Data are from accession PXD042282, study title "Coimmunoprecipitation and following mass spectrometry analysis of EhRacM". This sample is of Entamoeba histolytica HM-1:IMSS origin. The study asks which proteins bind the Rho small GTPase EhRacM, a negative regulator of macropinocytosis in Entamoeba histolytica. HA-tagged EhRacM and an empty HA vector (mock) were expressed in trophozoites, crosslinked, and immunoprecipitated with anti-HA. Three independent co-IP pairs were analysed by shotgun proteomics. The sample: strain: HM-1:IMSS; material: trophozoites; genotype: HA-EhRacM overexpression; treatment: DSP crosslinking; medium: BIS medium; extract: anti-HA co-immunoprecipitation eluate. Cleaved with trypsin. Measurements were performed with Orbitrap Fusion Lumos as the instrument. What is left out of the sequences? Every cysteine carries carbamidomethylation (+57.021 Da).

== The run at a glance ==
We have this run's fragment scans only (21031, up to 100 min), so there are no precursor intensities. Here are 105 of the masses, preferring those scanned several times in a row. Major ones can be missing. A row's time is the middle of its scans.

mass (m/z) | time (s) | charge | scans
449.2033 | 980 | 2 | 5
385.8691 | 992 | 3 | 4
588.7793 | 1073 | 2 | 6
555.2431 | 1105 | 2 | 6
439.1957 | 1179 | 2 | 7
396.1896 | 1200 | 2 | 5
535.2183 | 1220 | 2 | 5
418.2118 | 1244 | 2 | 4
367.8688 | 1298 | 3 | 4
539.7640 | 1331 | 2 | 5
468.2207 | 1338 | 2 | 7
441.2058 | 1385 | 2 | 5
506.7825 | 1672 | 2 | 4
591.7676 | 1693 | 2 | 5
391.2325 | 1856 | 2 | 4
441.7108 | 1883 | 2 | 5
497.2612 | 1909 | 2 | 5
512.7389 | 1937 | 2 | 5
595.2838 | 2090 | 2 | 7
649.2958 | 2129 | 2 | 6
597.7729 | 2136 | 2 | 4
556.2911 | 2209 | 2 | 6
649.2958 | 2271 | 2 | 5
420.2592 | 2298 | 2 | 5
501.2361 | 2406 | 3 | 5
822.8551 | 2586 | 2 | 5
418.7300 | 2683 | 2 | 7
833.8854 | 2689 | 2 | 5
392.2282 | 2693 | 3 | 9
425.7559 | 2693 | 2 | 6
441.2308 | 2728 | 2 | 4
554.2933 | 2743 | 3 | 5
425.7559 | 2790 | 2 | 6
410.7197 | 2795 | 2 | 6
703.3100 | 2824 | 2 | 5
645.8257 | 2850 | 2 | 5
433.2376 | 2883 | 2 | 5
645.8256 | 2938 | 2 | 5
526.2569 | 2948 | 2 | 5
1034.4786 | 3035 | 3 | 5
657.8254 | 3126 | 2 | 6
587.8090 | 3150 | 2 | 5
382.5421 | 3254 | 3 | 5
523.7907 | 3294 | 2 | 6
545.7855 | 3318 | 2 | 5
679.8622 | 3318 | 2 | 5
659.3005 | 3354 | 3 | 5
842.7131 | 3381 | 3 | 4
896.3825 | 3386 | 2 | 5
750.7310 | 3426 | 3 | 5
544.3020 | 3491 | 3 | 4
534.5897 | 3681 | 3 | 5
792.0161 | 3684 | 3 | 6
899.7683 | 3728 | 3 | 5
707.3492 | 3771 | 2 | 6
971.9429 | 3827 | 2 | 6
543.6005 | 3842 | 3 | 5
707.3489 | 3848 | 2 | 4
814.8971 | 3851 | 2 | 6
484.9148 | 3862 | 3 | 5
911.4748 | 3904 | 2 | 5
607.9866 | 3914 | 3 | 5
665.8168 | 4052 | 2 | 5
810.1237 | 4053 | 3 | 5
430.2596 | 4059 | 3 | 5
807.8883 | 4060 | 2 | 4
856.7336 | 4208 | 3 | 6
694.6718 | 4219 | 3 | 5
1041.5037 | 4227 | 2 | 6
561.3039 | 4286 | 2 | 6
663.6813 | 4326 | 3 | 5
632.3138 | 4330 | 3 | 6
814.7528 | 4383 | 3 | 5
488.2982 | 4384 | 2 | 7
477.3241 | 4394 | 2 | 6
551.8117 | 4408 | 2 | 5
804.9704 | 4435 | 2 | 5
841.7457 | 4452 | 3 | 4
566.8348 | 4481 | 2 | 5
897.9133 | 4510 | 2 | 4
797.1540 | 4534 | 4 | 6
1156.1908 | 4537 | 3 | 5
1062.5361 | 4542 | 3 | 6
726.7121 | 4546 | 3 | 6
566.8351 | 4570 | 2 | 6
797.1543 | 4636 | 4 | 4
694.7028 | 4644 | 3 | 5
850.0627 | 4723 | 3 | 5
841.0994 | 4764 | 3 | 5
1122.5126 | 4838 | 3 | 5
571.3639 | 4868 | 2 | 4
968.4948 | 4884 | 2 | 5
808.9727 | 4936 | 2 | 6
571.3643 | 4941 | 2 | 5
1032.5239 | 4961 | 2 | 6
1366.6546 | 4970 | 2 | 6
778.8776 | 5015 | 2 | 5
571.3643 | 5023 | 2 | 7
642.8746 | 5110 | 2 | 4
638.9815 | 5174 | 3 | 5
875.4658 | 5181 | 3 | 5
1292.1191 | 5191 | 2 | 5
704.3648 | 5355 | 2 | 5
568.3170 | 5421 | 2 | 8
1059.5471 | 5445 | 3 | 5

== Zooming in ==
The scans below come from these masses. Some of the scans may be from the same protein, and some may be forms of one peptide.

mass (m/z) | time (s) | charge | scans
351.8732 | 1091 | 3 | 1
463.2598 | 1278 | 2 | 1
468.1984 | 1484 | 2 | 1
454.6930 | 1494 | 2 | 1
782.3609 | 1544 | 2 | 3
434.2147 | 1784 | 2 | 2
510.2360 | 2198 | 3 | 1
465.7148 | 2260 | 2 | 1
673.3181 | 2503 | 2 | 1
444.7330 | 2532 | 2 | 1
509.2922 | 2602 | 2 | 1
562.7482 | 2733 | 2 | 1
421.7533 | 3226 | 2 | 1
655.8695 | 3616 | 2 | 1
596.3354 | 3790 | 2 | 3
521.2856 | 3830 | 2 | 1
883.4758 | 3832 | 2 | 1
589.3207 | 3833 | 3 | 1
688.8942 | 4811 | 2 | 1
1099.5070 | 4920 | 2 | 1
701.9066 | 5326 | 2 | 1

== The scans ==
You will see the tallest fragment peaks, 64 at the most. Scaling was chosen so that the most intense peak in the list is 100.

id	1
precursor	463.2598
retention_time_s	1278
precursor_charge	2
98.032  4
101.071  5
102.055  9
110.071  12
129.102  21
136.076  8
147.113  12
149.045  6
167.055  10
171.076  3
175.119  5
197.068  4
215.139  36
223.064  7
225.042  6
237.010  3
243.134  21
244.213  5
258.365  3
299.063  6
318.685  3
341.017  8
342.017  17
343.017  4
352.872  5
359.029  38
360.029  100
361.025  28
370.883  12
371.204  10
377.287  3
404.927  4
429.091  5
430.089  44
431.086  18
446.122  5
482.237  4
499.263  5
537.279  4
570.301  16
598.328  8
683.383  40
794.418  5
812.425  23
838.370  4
Explained peaks: y1 +K at 147.113; y3 +HS at 371.204; y4 +Q at 499.263; y5 +A at 570.301; y6 +I at 683.383; y7 +E at 812.425; b2 +IE at 243.134; y1-H2O at 129.102; y4-NH3 at 482.237; y7-H2O at 794.418; a2 at 215.139; immonium Q at 101.071; immonium E at 102.055; immonium H at 110.071
Candidate peptides:
* IEIAQHSK [0.99]
Protein: 60S ribosomal protein L37a, putative (EHI_008650, A0A175JXH6)

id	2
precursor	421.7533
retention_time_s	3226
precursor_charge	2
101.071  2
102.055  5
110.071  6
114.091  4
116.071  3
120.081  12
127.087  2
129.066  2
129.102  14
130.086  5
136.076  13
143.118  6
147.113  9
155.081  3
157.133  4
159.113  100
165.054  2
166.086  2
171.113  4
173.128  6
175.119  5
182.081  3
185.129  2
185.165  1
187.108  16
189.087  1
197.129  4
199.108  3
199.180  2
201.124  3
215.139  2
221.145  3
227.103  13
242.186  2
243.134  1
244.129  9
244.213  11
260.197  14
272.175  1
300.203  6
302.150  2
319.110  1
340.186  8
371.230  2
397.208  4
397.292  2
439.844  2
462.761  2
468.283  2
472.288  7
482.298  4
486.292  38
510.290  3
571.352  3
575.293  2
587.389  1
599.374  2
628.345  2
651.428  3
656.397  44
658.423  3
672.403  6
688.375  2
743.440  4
Explained peaks: y1 +K at 147.113; y2 +L at 260.197; y4 +PE at 486.292; y5 +L at 599.374; y6 +G at 656.397; b2 +SV at 187.108; b3 +G at 244.129; y1-H2O at 129.102; y1-NH3 at 130.086; y2-H2O at 242.186; y3-H2O at 371.230; y4-H2O at 468.283; a2 at 159.113; internal GL-CO at 143.118; internal GL at 171.113; internal PE-CO at 199.108; internal EL-CO at 215.139; internal PE at 227.103; internal EL at 243.134; internal LPE at 340.186; internal GLPE at 397.208; immonium E at 102.055
Candidate peptides:
* SVGLPELK [0.99]
Protein: Flavodoxin-like domain-containing protein (EHI_198580, C4LWQ4)

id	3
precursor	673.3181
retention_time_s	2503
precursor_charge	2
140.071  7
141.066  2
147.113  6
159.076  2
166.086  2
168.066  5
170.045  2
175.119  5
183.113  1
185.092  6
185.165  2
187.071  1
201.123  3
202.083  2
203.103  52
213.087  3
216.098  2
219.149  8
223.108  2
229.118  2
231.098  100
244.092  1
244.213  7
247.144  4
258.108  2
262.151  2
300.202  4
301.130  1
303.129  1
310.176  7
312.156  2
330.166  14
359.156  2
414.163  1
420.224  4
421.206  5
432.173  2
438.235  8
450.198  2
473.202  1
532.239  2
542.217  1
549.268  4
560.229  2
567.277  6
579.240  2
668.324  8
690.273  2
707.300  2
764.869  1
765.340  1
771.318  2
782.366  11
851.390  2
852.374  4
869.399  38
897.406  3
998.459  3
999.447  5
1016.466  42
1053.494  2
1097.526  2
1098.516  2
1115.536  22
Explained peaks: y1 +K at 147.113; y2 +Y at 310.176; y3 +Q at 438.235; y4 +E at 567.277; y5 +T at 668.324; y6 +N at 782.366; y7 +S at 869.399; y8 +F at 1016.466; y9 +V at 1115.536; b2 +TE at 231.098; b3 +V at 330.166; y3-H2O at 420.224; y3-NH3 at 421.206; y4-H2O at 549.268; y6-NH3 at 765.340; y7-H2O at 851.390; y7-NH3 at 852.374; y8-H2O at 998.459; y8-NH3 at 999.447; y9-H2O at 1097.526; y9-NH3 at 1098.516; b2-H2O at 213.087; b3-H2O at 312.156; a2 at 203.103; internal EV-CO at 201.123; internal SN at 202.083; internal NT at 216.098; internal VF-CO at 219.149; internal EV at 229.118; internal VF at 247.144; internal EQ at 258.108; internal SNT at 303.129; internal TEQ at 359.156; internal SNTE at 432.173; internal FSNT at 450.198; internal NTEQ at 473.202
Candidate peptides:
* TEVFSNTEQYK [0.99]
Protein: Flavodoxin-like domain-containing protein (EHI_198580, C4LWQ4)

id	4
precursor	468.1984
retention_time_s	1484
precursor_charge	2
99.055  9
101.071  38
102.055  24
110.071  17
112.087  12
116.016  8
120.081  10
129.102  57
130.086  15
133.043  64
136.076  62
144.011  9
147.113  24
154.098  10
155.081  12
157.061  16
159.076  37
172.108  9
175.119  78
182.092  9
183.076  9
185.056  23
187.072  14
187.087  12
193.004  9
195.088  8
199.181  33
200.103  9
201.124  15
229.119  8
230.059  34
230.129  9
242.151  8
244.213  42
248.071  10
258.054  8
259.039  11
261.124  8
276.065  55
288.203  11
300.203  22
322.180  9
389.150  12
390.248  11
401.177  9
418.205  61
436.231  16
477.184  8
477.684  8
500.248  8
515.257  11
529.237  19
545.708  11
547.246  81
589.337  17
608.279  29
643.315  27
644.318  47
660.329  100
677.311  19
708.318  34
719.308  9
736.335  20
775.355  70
Explained peaks: y1 +R at 175.119; y3 +NE at 418.205; y4 +E at 547.246; y5 +L at 660.329; y6 +D at 775.355; b2 +CD at 276.065; b3 +L at 389.150; y3-NH3 at 401.177; y4-H2O at 529.237; b2-H2O at 258.054; a1 at 133.043; a2 at 248.071; immonium E at 102.055; immonium R-NH3 at 112.087
Candidate peptides:
* CDLENER [0.99]
Protein: a variant or close relative of small monomeric GTPase (EHI_137700, A0A8U0WNZ9)

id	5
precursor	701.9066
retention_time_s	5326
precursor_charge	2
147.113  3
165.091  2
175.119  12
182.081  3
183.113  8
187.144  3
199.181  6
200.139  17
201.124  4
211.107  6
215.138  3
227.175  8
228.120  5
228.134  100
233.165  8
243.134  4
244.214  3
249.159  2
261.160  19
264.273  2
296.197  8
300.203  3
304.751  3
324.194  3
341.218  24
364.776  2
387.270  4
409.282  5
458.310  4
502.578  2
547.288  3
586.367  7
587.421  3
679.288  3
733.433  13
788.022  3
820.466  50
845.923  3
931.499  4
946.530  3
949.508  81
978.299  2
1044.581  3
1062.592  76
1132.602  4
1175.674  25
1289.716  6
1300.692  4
Explained peaks: y1 +R at 175.119; y3 +LV at 387.270; y4 +A at 458.310; y5 +Q at 586.367; y6 +F at 733.433; y7 +S at 820.466; y8 +E at 949.508; y9 +L at 1062.592; y10 +I at 1175.674; y11 +N at 1289.716; b2 +IN at 228.134; b3 +I at 341.218; y8-H2O at 931.499; y9-H2O at 1044.581; b2-NH3 at 211.107; b3-NH3 at 324.194; a2 at 200.139; internal IL-CO at 199.181; internal LE-CO at 215.138; internal IL at 227.175; internal LE at 243.134
Candidate peptides:
* INILESFQALVR [0.99]
Protein: a variant or close relative of small monomeric GTPase (EHI_137700, A0A8U0WNZ9)

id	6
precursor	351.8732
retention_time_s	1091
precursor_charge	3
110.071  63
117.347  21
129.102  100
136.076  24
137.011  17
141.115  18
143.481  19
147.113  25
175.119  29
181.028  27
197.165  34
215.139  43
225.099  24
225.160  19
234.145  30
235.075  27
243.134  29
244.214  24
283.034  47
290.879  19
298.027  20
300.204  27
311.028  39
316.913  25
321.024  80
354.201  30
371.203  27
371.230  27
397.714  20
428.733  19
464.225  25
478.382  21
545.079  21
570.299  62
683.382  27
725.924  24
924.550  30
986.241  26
Relative to scan 1, this peptide measures about 128.09 Da heavier. Shared peaks include scan 1's y1, y3, y5 and y6. Moved by the same mass: scan 1's b2 to 371.230 (b3 here).
Explained peaks: y1 +K at 147.113; y2 +S at 234.145; y3 +H at 371.203; y5 +AQ at 570.299; y6 +I at 683.382; b3 +KIE at 371.230; y1-H2O at 129.102; y7-H2O²⁺ at 397.714; b2-NH3 at 225.160; b3-NH3 at 354.201; immonium H at 110.071
Candidate peptides:
* KIEIAQHSK [0.99]
Protein: 60S ribosomal protein L37a, putative (EHI_008650, A0A175JXH6)

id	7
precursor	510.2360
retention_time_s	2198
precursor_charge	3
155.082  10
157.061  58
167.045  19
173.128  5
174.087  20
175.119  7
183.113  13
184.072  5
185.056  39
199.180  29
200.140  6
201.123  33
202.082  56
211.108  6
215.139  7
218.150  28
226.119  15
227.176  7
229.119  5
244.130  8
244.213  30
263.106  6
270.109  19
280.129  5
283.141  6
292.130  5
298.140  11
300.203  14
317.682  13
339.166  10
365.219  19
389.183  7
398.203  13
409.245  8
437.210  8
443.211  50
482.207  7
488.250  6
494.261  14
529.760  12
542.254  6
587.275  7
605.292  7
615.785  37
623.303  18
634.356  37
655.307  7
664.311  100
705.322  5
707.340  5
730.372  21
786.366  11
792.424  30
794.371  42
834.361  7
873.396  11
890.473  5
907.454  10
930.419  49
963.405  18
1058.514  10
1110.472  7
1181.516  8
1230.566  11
Explained peaks: y2 +AK at 218.150; y3 +F at 365.219; y3²⁺ at 183.113; y4 +E at 494.261; y5 +E at 623.303; y6 +Y at 786.366; y7 +S at 873.396; y8 +G at 930.419; y9 +K at 1058.514; y9²⁺ at 529.760; y10²⁺ +D at 587.275; y11 +G at 1230.566; y11²⁺ at 615.785; y12²⁺ +P at 664.311; y12³⁺ at 443.211; b2 +SN at 202.082; y2-H2O at 200.140; y2-NH3 at 201.123; y5-H2O at 605.292; y12-H2O²⁺ at 655.307; b2-H2O at 184.072; b2-NH3 at 185.056; a2 at 174.087; internal PG at 155.082; internal DK at 244.130; internal PGD at 270.109; internal PGDK at 398.203; internal PGDKGS at 542.254
Candidate peptides:
* SNPGDKGSYEEFAK [0.99]
Protein: Flavodoxin-like domain-containing protein (EHI_198580, C4LWQ4)

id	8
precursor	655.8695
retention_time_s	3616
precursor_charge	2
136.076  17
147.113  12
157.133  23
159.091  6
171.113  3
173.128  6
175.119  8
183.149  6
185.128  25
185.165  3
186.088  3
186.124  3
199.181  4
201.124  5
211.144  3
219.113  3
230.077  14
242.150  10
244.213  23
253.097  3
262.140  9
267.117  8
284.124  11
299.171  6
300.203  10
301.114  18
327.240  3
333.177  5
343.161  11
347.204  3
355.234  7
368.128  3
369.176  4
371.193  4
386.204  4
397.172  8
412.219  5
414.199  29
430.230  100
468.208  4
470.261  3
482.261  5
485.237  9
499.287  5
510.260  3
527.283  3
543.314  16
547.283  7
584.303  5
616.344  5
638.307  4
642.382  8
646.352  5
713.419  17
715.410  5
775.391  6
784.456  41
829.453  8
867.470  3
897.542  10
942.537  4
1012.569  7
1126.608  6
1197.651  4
Explained peaks: y1 +K at 147.113; y2 +D at 262.140; y3 +A at 333.177; y4 +P at 430.230; y5 +I at 543.314; y6 +V at 642.382; y7 +A at 713.419; y8 +A at 784.456; y9 +I at 897.542; y10 +D at 1012.569; y11 +N at 1126.608; y12 +A at 1197.651; b2 +IA at 185.128; b3 +N at 299.171; b4 +D at 414.199; b5 +I at 527.283; y4-H2O at 412.219; b4-NH3 at 397.172; b5-NH3 at 510.260; a2 at 157.133; a4 at 386.204; a5 at 499.287; internal AV at 171.113; internal IP-CO at 183.149; internal AN at 186.088; internal IP at 211.144; internal ND at 230.077; internal AAV at 242.150; internal PAD at 284.124; internal AND at 301.114; internal NDI at 343.161; internal IAAV at 355.234; internal DIAA at 371.193
Candidate peptides:
* IANDIAAVIPADK [0.99]
Protein: Flavodoxin-like domain-containing protein (EHI_198580, C4LWQ4)

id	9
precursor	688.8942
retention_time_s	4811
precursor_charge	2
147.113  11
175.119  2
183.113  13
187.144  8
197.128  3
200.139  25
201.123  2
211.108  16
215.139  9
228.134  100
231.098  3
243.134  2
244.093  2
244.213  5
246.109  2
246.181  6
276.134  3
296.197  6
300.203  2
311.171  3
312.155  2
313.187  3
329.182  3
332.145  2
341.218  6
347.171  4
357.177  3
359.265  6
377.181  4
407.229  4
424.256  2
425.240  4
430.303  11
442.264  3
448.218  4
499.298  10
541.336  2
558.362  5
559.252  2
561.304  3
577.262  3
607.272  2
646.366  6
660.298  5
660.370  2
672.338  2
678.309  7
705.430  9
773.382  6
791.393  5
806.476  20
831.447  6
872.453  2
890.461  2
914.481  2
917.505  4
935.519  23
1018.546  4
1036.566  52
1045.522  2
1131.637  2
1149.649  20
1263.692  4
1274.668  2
Explained peaks: y1 +K at 147.113; y2 +V at 246.181; y3 +L at 359.265; y4 +A at 430.303; y5 +Q at 558.362; y6 +F at 705.430; y7 +T at 806.476; y8 +E at 935.519; y9 +T at 1036.566; y10 +I at 1149.649; y11 +N at 1263.692; b2 +IN at 228.134; b3 +I at 341.218; b4 +T at 442.264; y5-NH3 at 541.336; y8-H2O at 917.505; y10-H2O at 1131.637; b2-NH3 at 211.108; b4-H2O at 424.256; b4-NH3 at 425.240; a2 at 200.139; internal IT-CO at 187.144; internal IT-H2O at 197.128; internal IT at 215.139; internal TE at 231.098; internal FQ at 276.134; internal NIT-H2O at 311.171; internal QAL at 313.187; internal NIT at 329.182; internal TET at 332.145; internal FQA at 347.171; internal TFQ at 377.181; internal TFQA at 448.218
Candidate peptides:
* INITETFQALVK [0.99]
Protein: small monomeric GTPase (EHI_137700, A0A8U0WNZ9)

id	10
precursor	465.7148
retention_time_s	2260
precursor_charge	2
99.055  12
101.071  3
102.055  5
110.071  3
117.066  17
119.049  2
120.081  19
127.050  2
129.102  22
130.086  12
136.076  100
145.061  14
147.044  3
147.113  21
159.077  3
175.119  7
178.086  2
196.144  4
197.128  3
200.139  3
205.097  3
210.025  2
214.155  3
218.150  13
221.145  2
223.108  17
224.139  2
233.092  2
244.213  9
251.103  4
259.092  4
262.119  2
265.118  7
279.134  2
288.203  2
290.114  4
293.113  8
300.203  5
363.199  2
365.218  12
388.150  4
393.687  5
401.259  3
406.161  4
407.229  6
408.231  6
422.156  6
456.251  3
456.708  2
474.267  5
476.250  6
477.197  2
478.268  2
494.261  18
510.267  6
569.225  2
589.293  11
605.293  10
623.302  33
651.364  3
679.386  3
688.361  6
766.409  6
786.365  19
Relative to scan 7, the neutral mass is about 598.27 Da lighter. Shared peaks include scan 7's y2, y3, y4, y5 and y6.
Explained peaks: y1 +K at 147.113; y2 +A at 218.150; y3 +F at 365.218; y4 +E at 494.261; y5 +E at 623.302; y6 +Y at 786.365; y6²⁺ at 393.687; b2 +GS at 145.061; y1-H2O at 129.102; y1-NH3 at 130.086; y2-H2O at 200.139; y4-H2O at 476.250; y5-H2O at 605.293; b2-H2O at 127.050; b3-H2O at 290.114; a2 at 117.066; precursor-H2O²⁺ at 456.708; internal SY-CO at 223.108; internal SY-H2O at 233.092; internal SY at 251.103; internal EE at 259.092; internal YE-CO at 265.118; internal YE at 293.113; internal EEF-H2O at 388.150; internal EEF at 406.161; internal YEE at 422.156; internal EEFA at 477.197; internal YEEF at 569.225; immonium E at 102.055; immonium F at 120.081; immonium Y at 136.076
Candidate peptides:
* GSYEEFAK [0.99]
Protein: Flavodoxin-like domain-containing protein (EHI_198580, C4LWQ4)

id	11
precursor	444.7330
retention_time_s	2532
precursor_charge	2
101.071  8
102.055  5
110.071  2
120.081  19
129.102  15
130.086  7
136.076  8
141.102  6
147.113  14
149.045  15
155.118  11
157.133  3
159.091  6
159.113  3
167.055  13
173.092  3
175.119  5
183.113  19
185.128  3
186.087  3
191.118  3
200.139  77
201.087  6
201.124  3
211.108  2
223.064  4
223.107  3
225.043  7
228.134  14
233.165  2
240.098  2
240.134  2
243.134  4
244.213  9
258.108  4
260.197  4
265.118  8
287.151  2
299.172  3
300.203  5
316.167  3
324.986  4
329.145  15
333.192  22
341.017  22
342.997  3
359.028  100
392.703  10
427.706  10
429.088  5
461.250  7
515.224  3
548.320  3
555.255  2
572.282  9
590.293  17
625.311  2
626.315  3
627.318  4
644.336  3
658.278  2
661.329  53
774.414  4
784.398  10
Explained peaks: y1 +K at 147.113; y2 +W at 333.192; y3 +Q at 461.250; y4 +E at 590.293; y5 +A at 661.329; y6 +L at 774.414; b2 +NL at 228.134; b3 +A at 299.172; y1-H2O at 129.102; y1-NH3 at 130.086; y2-NH3 at 316.167; y4-H2O at 572.282; b2-NH3 at 211.108; a2 at 200.139; internal AEQ at 329.145; internal AEQW at 515.224; immonium Q at 101.071; immonium E at 102.055; immonium W at 159.091
Candidate peptides:
* NLAEQWK [0.99]
Protein: small monomeric GTPase (EHI_137700, A0A8U0WNZ9)

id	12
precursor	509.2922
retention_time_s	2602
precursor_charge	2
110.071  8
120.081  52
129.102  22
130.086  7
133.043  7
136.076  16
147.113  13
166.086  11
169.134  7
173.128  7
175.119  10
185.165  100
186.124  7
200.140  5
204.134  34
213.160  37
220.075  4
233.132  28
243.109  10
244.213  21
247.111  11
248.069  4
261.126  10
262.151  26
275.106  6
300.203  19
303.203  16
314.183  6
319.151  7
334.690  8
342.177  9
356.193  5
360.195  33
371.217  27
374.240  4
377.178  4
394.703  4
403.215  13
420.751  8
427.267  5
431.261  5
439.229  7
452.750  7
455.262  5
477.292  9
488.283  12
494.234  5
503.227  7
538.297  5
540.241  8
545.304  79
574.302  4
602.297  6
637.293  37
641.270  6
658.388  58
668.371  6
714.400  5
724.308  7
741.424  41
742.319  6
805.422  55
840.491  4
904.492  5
Explained peaks: y1 +K at 147.113; y2 +G at 204.134; y3 +V at 303.203; y4 +A at 374.240; y5 +G at 431.261; y6 +G at 488.283; y7 +G at 545.304; y8 +L at 658.388; y9 +M(+15.99) at 805.422; y9²⁺ at 403.215; y10 +V at 904.492; y10²⁺ at 452.750; b2 +LV at 213.160; b3 +M(+15.99) at 360.195; y1-H2O at 129.102; y1-NH3 at 130.086; y2-H2O at 186.124; y9-CH4SO at 741.424; y9-CH4SO²⁺ at 371.217; y9-NH3²⁺ at 394.703; y10-CH4SO at 840.491; y10-CH4SO²⁺ at 420.751; a2 at 185.165; precursor-CH4SO²⁺ at 477.292; internal M(+15.99)L-CO at 233.132; internal GGGA at 243.109; internal VM(+15.99) at 247.111; internal M(+15.99)L at 261.126
Candidate peptides:
* LVM(+15.99)LGGGAVGK [0.99]
Protein: small monomeric GTPase (EHI_137700, A0A8U0WNZ9)
Further peaks fit a co-eluting peptide: NLHEM(+15.99)TFPYDSR, 3+, precursor 509.23. Ions: y1 at 175.119; y2 at 262.151; y3 at 377.178; b4 at 494.234; y4 at 540.241; y5 at 637.293; b5 at 641.270; b6 at 742.319

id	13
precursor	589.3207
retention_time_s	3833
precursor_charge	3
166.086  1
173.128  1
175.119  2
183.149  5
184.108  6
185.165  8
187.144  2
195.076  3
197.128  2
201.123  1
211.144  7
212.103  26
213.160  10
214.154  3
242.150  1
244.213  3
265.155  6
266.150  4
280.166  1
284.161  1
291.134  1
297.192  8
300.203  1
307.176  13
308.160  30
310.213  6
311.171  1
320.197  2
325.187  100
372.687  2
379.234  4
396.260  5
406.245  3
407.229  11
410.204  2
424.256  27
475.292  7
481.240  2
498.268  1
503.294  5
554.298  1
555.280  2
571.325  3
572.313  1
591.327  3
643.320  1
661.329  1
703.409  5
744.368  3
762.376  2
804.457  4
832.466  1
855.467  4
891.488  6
Explained peaks: y1 +R at 175.119; y5 at 503.294; y7 +IS at 703.409; y8 +T at 804.457; y9 +S at 891.488; b2 +QI at 242.150; b6 at 498.268; b7 +Y at 661.329; b8 +T at 762.376; y6-H2O at 572.313; b5-NH3 at 410.204; b6-NH3 at 481.240; b7-H2O at 643.320; b8-H2O at 744.368; a2 at 214.154
Candidate peptides:
* QIAGGAYTLSTISGATVR [0.90]
Protein: 60S ribosomal protein L37a, putative (EHI_008650, A0A175JXH6)

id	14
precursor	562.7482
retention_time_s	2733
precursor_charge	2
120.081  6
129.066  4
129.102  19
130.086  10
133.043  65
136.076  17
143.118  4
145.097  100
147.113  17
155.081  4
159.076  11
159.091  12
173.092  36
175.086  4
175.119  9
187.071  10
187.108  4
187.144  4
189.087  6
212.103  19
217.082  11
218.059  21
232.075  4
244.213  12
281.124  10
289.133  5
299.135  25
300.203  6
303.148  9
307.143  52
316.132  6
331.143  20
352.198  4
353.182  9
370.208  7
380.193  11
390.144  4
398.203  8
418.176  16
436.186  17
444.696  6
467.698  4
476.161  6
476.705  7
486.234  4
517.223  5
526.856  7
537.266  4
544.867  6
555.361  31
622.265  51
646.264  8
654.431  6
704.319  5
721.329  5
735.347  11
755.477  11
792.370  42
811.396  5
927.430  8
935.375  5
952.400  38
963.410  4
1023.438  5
Explained peaks: y1 +K at 147.113; y2 +C at 307.143; y3 +E at 436.186; y4 +W at 622.265; y5 +I at 735.347; y6 +G at 792.370; y7 +C at 952.400; y7²⁺ at 476.705; y8 +A at 1023.438; b2 +TA at 173.092; b4 +CG at 390.144; y1-H2O at 129.102; y1-NH3 at 130.086; y2-H2O at 289.133; y3-H2O at 418.176; y7-NH3 at 935.375; y7-H2O²⁺ at 467.698; b2-H2O at 155.081; a2 at 145.097; internal CG at 218.059; internal AC at 232.075; internal WE at 316.132; internal CGI at 331.143; internal WEC at 476.161; internal GIWE at 486.234; internal CGIW at 517.223; immonium C(cam) at 133.043; immonium W at 159.091
Candidate peptides:
* TACGIWECK [0.99]
Protein: 60S ribosomal protein L37a, putative (EHI_008650, A0A175JXH6)

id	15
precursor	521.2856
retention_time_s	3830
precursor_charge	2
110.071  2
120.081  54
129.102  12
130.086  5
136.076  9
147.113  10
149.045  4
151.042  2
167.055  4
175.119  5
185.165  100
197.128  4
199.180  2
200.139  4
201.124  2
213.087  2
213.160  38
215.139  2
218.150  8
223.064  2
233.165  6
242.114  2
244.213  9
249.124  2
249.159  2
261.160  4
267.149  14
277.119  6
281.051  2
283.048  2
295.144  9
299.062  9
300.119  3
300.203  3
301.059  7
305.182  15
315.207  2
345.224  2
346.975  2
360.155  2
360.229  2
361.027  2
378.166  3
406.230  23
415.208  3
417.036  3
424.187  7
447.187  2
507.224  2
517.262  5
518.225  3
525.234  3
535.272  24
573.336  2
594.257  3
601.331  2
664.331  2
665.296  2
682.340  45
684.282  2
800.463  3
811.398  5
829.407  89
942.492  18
Explained peaks: y1 +K at 147.113; y2 +A at 218.150; y3 +S at 305.182; y4 +T at 406.230; y5 +E at 535.272; y6 +F at 682.340; y7 +F at 829.407; y7²⁺ at 415.208; y8 +L at 942.492; b2 +VL at 213.160; b3 +F at 360.229; y1-H2O at 129.102; y1-NH3 at 130.086; y2-H2O at 200.139; y2-NH3 at 201.124; y5-H2O at 517.262; y6-H2O at 664.331; y7-H2O at 811.398; a2 at 185.165; internal LF-CO at 233.165; internal FE-CO at 249.124; internal LF at 261.160; internal FF-CO at 267.149; internal FE at 277.119; internal FF at 295.144; internal FET-H2O at 360.155; internal FET at 378.166; internal FFE at 424.187; internal FFET at 525.234; immonium F at 120.081
Candidate peptides:
* VLFFETSAK [0.99]
Protein: small monomeric GTPase (EHI_137700, A0A8U0WNZ9)

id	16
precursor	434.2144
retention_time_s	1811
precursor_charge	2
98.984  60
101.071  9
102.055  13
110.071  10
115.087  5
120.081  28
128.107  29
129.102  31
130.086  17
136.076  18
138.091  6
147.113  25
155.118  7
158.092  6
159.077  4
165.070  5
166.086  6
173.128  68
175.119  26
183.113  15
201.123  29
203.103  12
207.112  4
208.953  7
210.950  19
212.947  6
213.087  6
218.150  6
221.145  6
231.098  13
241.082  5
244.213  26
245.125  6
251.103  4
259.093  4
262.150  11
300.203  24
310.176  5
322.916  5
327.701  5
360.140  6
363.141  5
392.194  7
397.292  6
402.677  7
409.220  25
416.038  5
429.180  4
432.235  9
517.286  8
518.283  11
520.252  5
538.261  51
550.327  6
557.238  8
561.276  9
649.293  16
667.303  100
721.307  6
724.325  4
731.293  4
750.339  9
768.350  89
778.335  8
Explained peaks: y1 +R at 175.119; y2 +S at 262.150; y3 +F at 409.220; y4 +E at 538.261; y5 +E at 667.303; y6 +T at 768.350; b2 +VT at 201.123; y1-NH3 at 158.092; y2-NH3 at 245.125; y3-NH3 at 392.194; y4-H2O at 520.252; y5-H2O at 649.293; y6-H2O at 750.339; b2-H2O at 183.113; a2 at 173.128; internal TE-CO at 203.103; internal TE-H2O at 213.087; internal TE at 231.098; internal EE-H2O at 241.082; internal EE at 259.093; internal TEE at 360.140; immonium E at 102.055; immonium F at 120.081
Candidate peptides:
* VTEEFSR [0.99]
Protein: Flavodoxin-like domain-containing protein (EHI_198580, C4LWQ4)

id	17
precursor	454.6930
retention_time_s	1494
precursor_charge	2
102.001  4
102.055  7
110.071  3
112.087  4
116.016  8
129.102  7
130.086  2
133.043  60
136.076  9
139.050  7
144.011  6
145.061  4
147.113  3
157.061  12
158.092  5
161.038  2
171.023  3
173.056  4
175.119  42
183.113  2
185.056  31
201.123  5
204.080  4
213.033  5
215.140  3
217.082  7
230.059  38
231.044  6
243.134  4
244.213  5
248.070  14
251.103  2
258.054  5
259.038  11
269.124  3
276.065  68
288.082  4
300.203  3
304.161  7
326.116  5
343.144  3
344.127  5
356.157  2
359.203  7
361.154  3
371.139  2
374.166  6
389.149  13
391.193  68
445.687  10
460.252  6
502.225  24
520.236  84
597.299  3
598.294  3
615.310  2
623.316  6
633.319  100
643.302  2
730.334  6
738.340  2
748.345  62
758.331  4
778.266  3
Explained peaks: y1 +R at 175.119; y2 +E at 304.161; y3 +S at 391.193; y4 +E at 520.236; y5 +L at 633.319; y6 +D at 748.345; b2 +CD at 276.065; b3 +L at 389.149; y1-NH3 at 158.092; y3-NH3 at 374.166; y4-H2O at 502.225; y5-H2O at 615.310; y6-H2O at 730.334; b2-H2O at 258.054; b3-H2O at 371.139; a1 at 133.043; a2 at 248.070; a3 at 361.154; precursor-H2O²⁺ at 445.687; internal LE-CO at 215.140; internal ES at 217.082; internal LE at 243.134; immonium E at 102.055; immonium R-NH3 at 112.087
Candidate peptides:
* CDLESER [0.99]
Protein: small monomeric GTPase (EHI_137700, A0A8U0WNZ9)

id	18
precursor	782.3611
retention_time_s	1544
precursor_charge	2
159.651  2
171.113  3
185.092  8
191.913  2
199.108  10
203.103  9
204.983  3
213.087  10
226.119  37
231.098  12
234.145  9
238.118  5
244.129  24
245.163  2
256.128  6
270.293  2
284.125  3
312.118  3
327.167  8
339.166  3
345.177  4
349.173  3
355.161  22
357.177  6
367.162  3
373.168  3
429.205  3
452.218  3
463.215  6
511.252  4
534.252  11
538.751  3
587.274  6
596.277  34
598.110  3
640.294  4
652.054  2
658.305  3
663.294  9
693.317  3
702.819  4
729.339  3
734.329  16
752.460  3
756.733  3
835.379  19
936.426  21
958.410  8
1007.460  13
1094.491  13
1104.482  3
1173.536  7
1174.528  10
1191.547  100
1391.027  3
Explained peaks: y2 +SK at 234.145; y3 +D at 349.173; y4 +N at 463.215; y5 +A at 534.252; y6 +E at 663.294; y7 +A at 734.329; y8 +T at 835.379; y9 +T at 936.426; y10 +A at 1007.460; y11 +S at 1094.491; y12 +P at 1191.547; y12²⁺ at 596.277; b3 +AAT at 244.129; b4 +E at 373.168; b8 at 729.339; y11-H2O²⁺ at 538.751; y12-H2O at 1173.536; y12-NH3 at 1174.528; y12-H2O²⁺ at 587.274; b3-H2O at 226.119; b4-H2O at 355.161; b5-H2O at 452.218; a4 at 345.177; internal PS at 185.092; internal TT at 203.103; internal TE-H2O at 213.087; internal TE at 231.098; internal PSA-H2O at 238.118; internal PSA at 256.128; internal PSAT at 357.177
Candidate peptides:
* AATEPSATTAEANDSK [0.99]
Protein: small monomeric GTPase (EHI_137700, A0A8U0WNZ9)

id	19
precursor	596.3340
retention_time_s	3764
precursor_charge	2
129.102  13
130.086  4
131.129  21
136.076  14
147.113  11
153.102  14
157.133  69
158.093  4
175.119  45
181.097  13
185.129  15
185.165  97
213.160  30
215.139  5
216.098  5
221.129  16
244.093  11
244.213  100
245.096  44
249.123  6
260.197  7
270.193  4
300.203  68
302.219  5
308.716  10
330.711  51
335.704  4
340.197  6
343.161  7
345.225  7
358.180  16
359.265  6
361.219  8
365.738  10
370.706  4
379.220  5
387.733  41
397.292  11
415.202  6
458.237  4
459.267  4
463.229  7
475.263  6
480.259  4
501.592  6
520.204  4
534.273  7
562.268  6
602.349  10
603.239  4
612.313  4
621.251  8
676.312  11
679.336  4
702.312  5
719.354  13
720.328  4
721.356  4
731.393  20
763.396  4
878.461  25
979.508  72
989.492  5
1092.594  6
Explained peaks: y1 +K at 147.113; y2 +L at 260.197; y3 +V at 359.265; y5 +NE at 602.349; y6 +E at 731.393; y7 +F at 878.461; y8 +T at 979.508; y9 +I at 1092.594; b2 +VI at 213.160; y1-H2O at 129.102; y1-NH3 at 130.086; a2 at 185.165; internal NEV at 343.161; internal FENE at 520.204
Candidate peptides:
* VITFENEVLK [0.99]
Protein: Flavodoxin-like domain-containing protein (EHI_198580, C4LWQ4)

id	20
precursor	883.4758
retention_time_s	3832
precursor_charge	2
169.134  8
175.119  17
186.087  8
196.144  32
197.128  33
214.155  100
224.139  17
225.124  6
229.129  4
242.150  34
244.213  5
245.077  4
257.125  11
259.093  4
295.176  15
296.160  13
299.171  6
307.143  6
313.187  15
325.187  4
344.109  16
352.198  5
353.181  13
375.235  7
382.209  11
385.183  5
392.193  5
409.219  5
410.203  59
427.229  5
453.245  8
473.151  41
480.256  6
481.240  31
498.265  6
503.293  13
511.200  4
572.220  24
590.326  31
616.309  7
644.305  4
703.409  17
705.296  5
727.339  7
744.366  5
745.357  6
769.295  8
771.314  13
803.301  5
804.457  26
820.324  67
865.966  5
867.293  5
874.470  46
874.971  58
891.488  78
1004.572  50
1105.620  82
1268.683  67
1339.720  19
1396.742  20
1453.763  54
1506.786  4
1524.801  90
Same neutral mass as scan 13, in a different charge state and at about the same time. Recurring here: that scan's b2, b6, y1, y5, y7, y8 and y9.
Explained peaks: y1 +R at 175.119; y3 +TV at 375.235; y5 +GA at 503.293; y6 +S at 590.326; y7 +I at 703.409; y8 +T at 804.457; y9 +S at 891.488; y10 +L at 1004.572; y11 +T at 1105.620; y12 +Y at 1268.683; y13 +A at 1339.720; y14 +G at 1396.742; y15 +G at 1453.763; y16 +A at 1524.801; b2 +QI at 242.150; b3 +A at 313.187; b5 +GG at 427.229; b6 +A at 498.265; y16-H2O at 1506.786; b2-H2O at 224.139; b2-NH3 at 225.124; b3-H2O at 295.176; b3-NH3 at 296.160; b4-H2O at 352.198; b4-NH3 at 353.181; b5-H2O at 409.219; b5-NH3 at 410.203; b6-H2O at 480.256; b6-NH3 at 481.240; b7-NH3 at 644.305; b8-H2O at 744.366; b8-NH3 at 745.357; a2 at 214.155; precursor-H2O²⁺ at 874.470; internal AGG at 186.087; internal AGGA at 257.125; internal IAGG at 299.171; precursor-H2O²⁺ M+1 at 874.971
Candidate peptides:
* QIAGGAYTLSTISGATVR [0.99]
Protein: 60S ribosomal protein L37a, putative (EHI_008650, A0A175JXH6)

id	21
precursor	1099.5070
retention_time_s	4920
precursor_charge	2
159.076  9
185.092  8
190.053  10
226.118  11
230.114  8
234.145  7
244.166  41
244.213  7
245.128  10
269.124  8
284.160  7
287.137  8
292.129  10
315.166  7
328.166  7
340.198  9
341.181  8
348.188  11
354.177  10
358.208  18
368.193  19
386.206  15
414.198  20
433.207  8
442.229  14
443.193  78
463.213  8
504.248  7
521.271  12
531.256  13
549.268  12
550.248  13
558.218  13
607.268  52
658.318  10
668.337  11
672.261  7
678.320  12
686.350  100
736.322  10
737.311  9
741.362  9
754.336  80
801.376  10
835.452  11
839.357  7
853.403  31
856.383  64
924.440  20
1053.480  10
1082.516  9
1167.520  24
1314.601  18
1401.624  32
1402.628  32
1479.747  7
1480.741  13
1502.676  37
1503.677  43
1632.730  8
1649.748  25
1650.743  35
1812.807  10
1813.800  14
Explained peaks: y2 +SK at 234.145; y3 +N at 348.188; y4 +D at 463.213; y5 +S at 550.248; y6 +G at 607.268; y7 +F at 754.336; y8 +V at 853.403; y9 +A at 924.440; y10 +E at 1053.480; y11 +N at 1167.520; y12 +F at 1314.601; y13 +S at 1401.624; y14 +T at 1502.676; y15 +F at 1649.748; y16 +Y at 1812.807; b2 +TG at 159.076; b4 +VG at 315.166; b5 +A at 386.206; b6 +Y at 549.268; y7-H2O at 736.322; y7-NH3 at 737.311; y15-NH3 at 1632.730; b5-H2O at 368.193; b6-H2O at 531.256; b7-H2O at 678.320; a5 at 358.208; a6 at 521.271; internal GAY at 292.129; internal NEAV at 414.198; y13 M+1 at 1402.628; y14 M+1 at 1503.677; y15 M+1 at 1650.743; y16 M+1 at 1813.800
Candidate peptides:
* TGVGAYFTSFNEAVFGSDNSK [0.99]
Protein: Flavodoxin-like domain-containing protein (EHI_198580, C4LWQ4)

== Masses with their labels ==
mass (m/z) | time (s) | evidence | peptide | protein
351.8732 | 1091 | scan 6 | KIEIAQHSK | 60S ribosomal protein L37a, putative (A0A175JXH6)
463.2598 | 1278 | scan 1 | IEIAQHSK | 60S ribosomal protein L37a, putative (A0A175JXH6)
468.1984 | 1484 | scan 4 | CDLENER | a variant or close relative of small monomeric GTPase (A0A8U0WNZ9)
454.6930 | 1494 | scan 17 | CDLESER | small monomeric GTPase (A0A8U0WNZ9)
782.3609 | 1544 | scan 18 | AATEPSATTAEANDSK | small monomeric GTPase (A0A8U0WNZ9)
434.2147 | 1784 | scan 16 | VTEEFSR | Flavodoxin-like domain-containing protein (C4LWQ4)
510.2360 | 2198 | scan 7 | SNPGDKGSYEEFAK | Flavodoxin-like domain-containing protein (C4LWQ4)
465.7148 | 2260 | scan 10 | GSYEEFAK | Flavodoxin-like domain-containing protein (C4LWQ4)
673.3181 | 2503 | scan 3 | TEVFSNTEQYK | Flavodoxin-like domain-containing protein (C4LWQ4)
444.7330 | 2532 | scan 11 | NLAEQWK | small monomeric GTPase (A0A8U0WNZ9)
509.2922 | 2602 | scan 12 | LVM(+15.99)LGGGAVGK | small monomeric GTPase (A0A8U0WNZ9)
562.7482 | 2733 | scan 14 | TACGIWECK | 60S ribosomal protein L37a, putative (A0A175JXH6)
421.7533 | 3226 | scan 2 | SVGLPELK | Flavodoxin-like domain-containing protein (C4LWQ4)
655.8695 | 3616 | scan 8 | IANDIAAVIPADK | Flavodoxin-like domain-containing protein (C4LWQ4)
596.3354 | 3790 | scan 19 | VITFENEVLK | Flavodoxin-like domain-containing protein (C4LWQ4)
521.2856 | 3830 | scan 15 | VLFFETSAK | small monomeric GTPase (A0A8U0WNZ9)
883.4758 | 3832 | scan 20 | QIAGGAYTLSTISGATVR | 60S ribosomal protein L37a, putative (A0A175JXH6)
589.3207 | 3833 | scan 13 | QIAGGAYTLSTISGATVR | 60S ribosomal protein L37a, putative (A0A175JXH6)
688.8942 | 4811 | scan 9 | INITETFQALVK | small monomeric GTPase (A0A8U0WNZ9)
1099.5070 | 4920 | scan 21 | TGVGAYFTSFNEAVFGSDNSK | Flavodoxin-like domain-containing protein (C4LWQ4)
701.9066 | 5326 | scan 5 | INILESFQALVR | a variant or close relative of small monomeric GTPase (A0A8U0WNZ9)

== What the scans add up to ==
- Scans 1, 6, 13, 14 and 20: 4 peptides of 60S ribosomal protein L37a, putative (EHI_008650, A0A175JXH6). These scans cover residues 28-36, 50-58 and 63-80 of its 93 residues.
- Scans 2, 3, 7, 8, 10, 16, 19 and 21: 8 peptides of Flavodoxin-like domain-containing protein (EHI_198580, C4LWQ4). These scans cover residues 23-35, 38-65, 69-79, 123-136 and 165-182 of its 202 residues.
- Scans 4, 5, 9, 11, 12, 15, 17 and 18: 8 peptides of small monomeric GTPase (EHI_137700, A0A8U0WNZ9) or of its close relatives.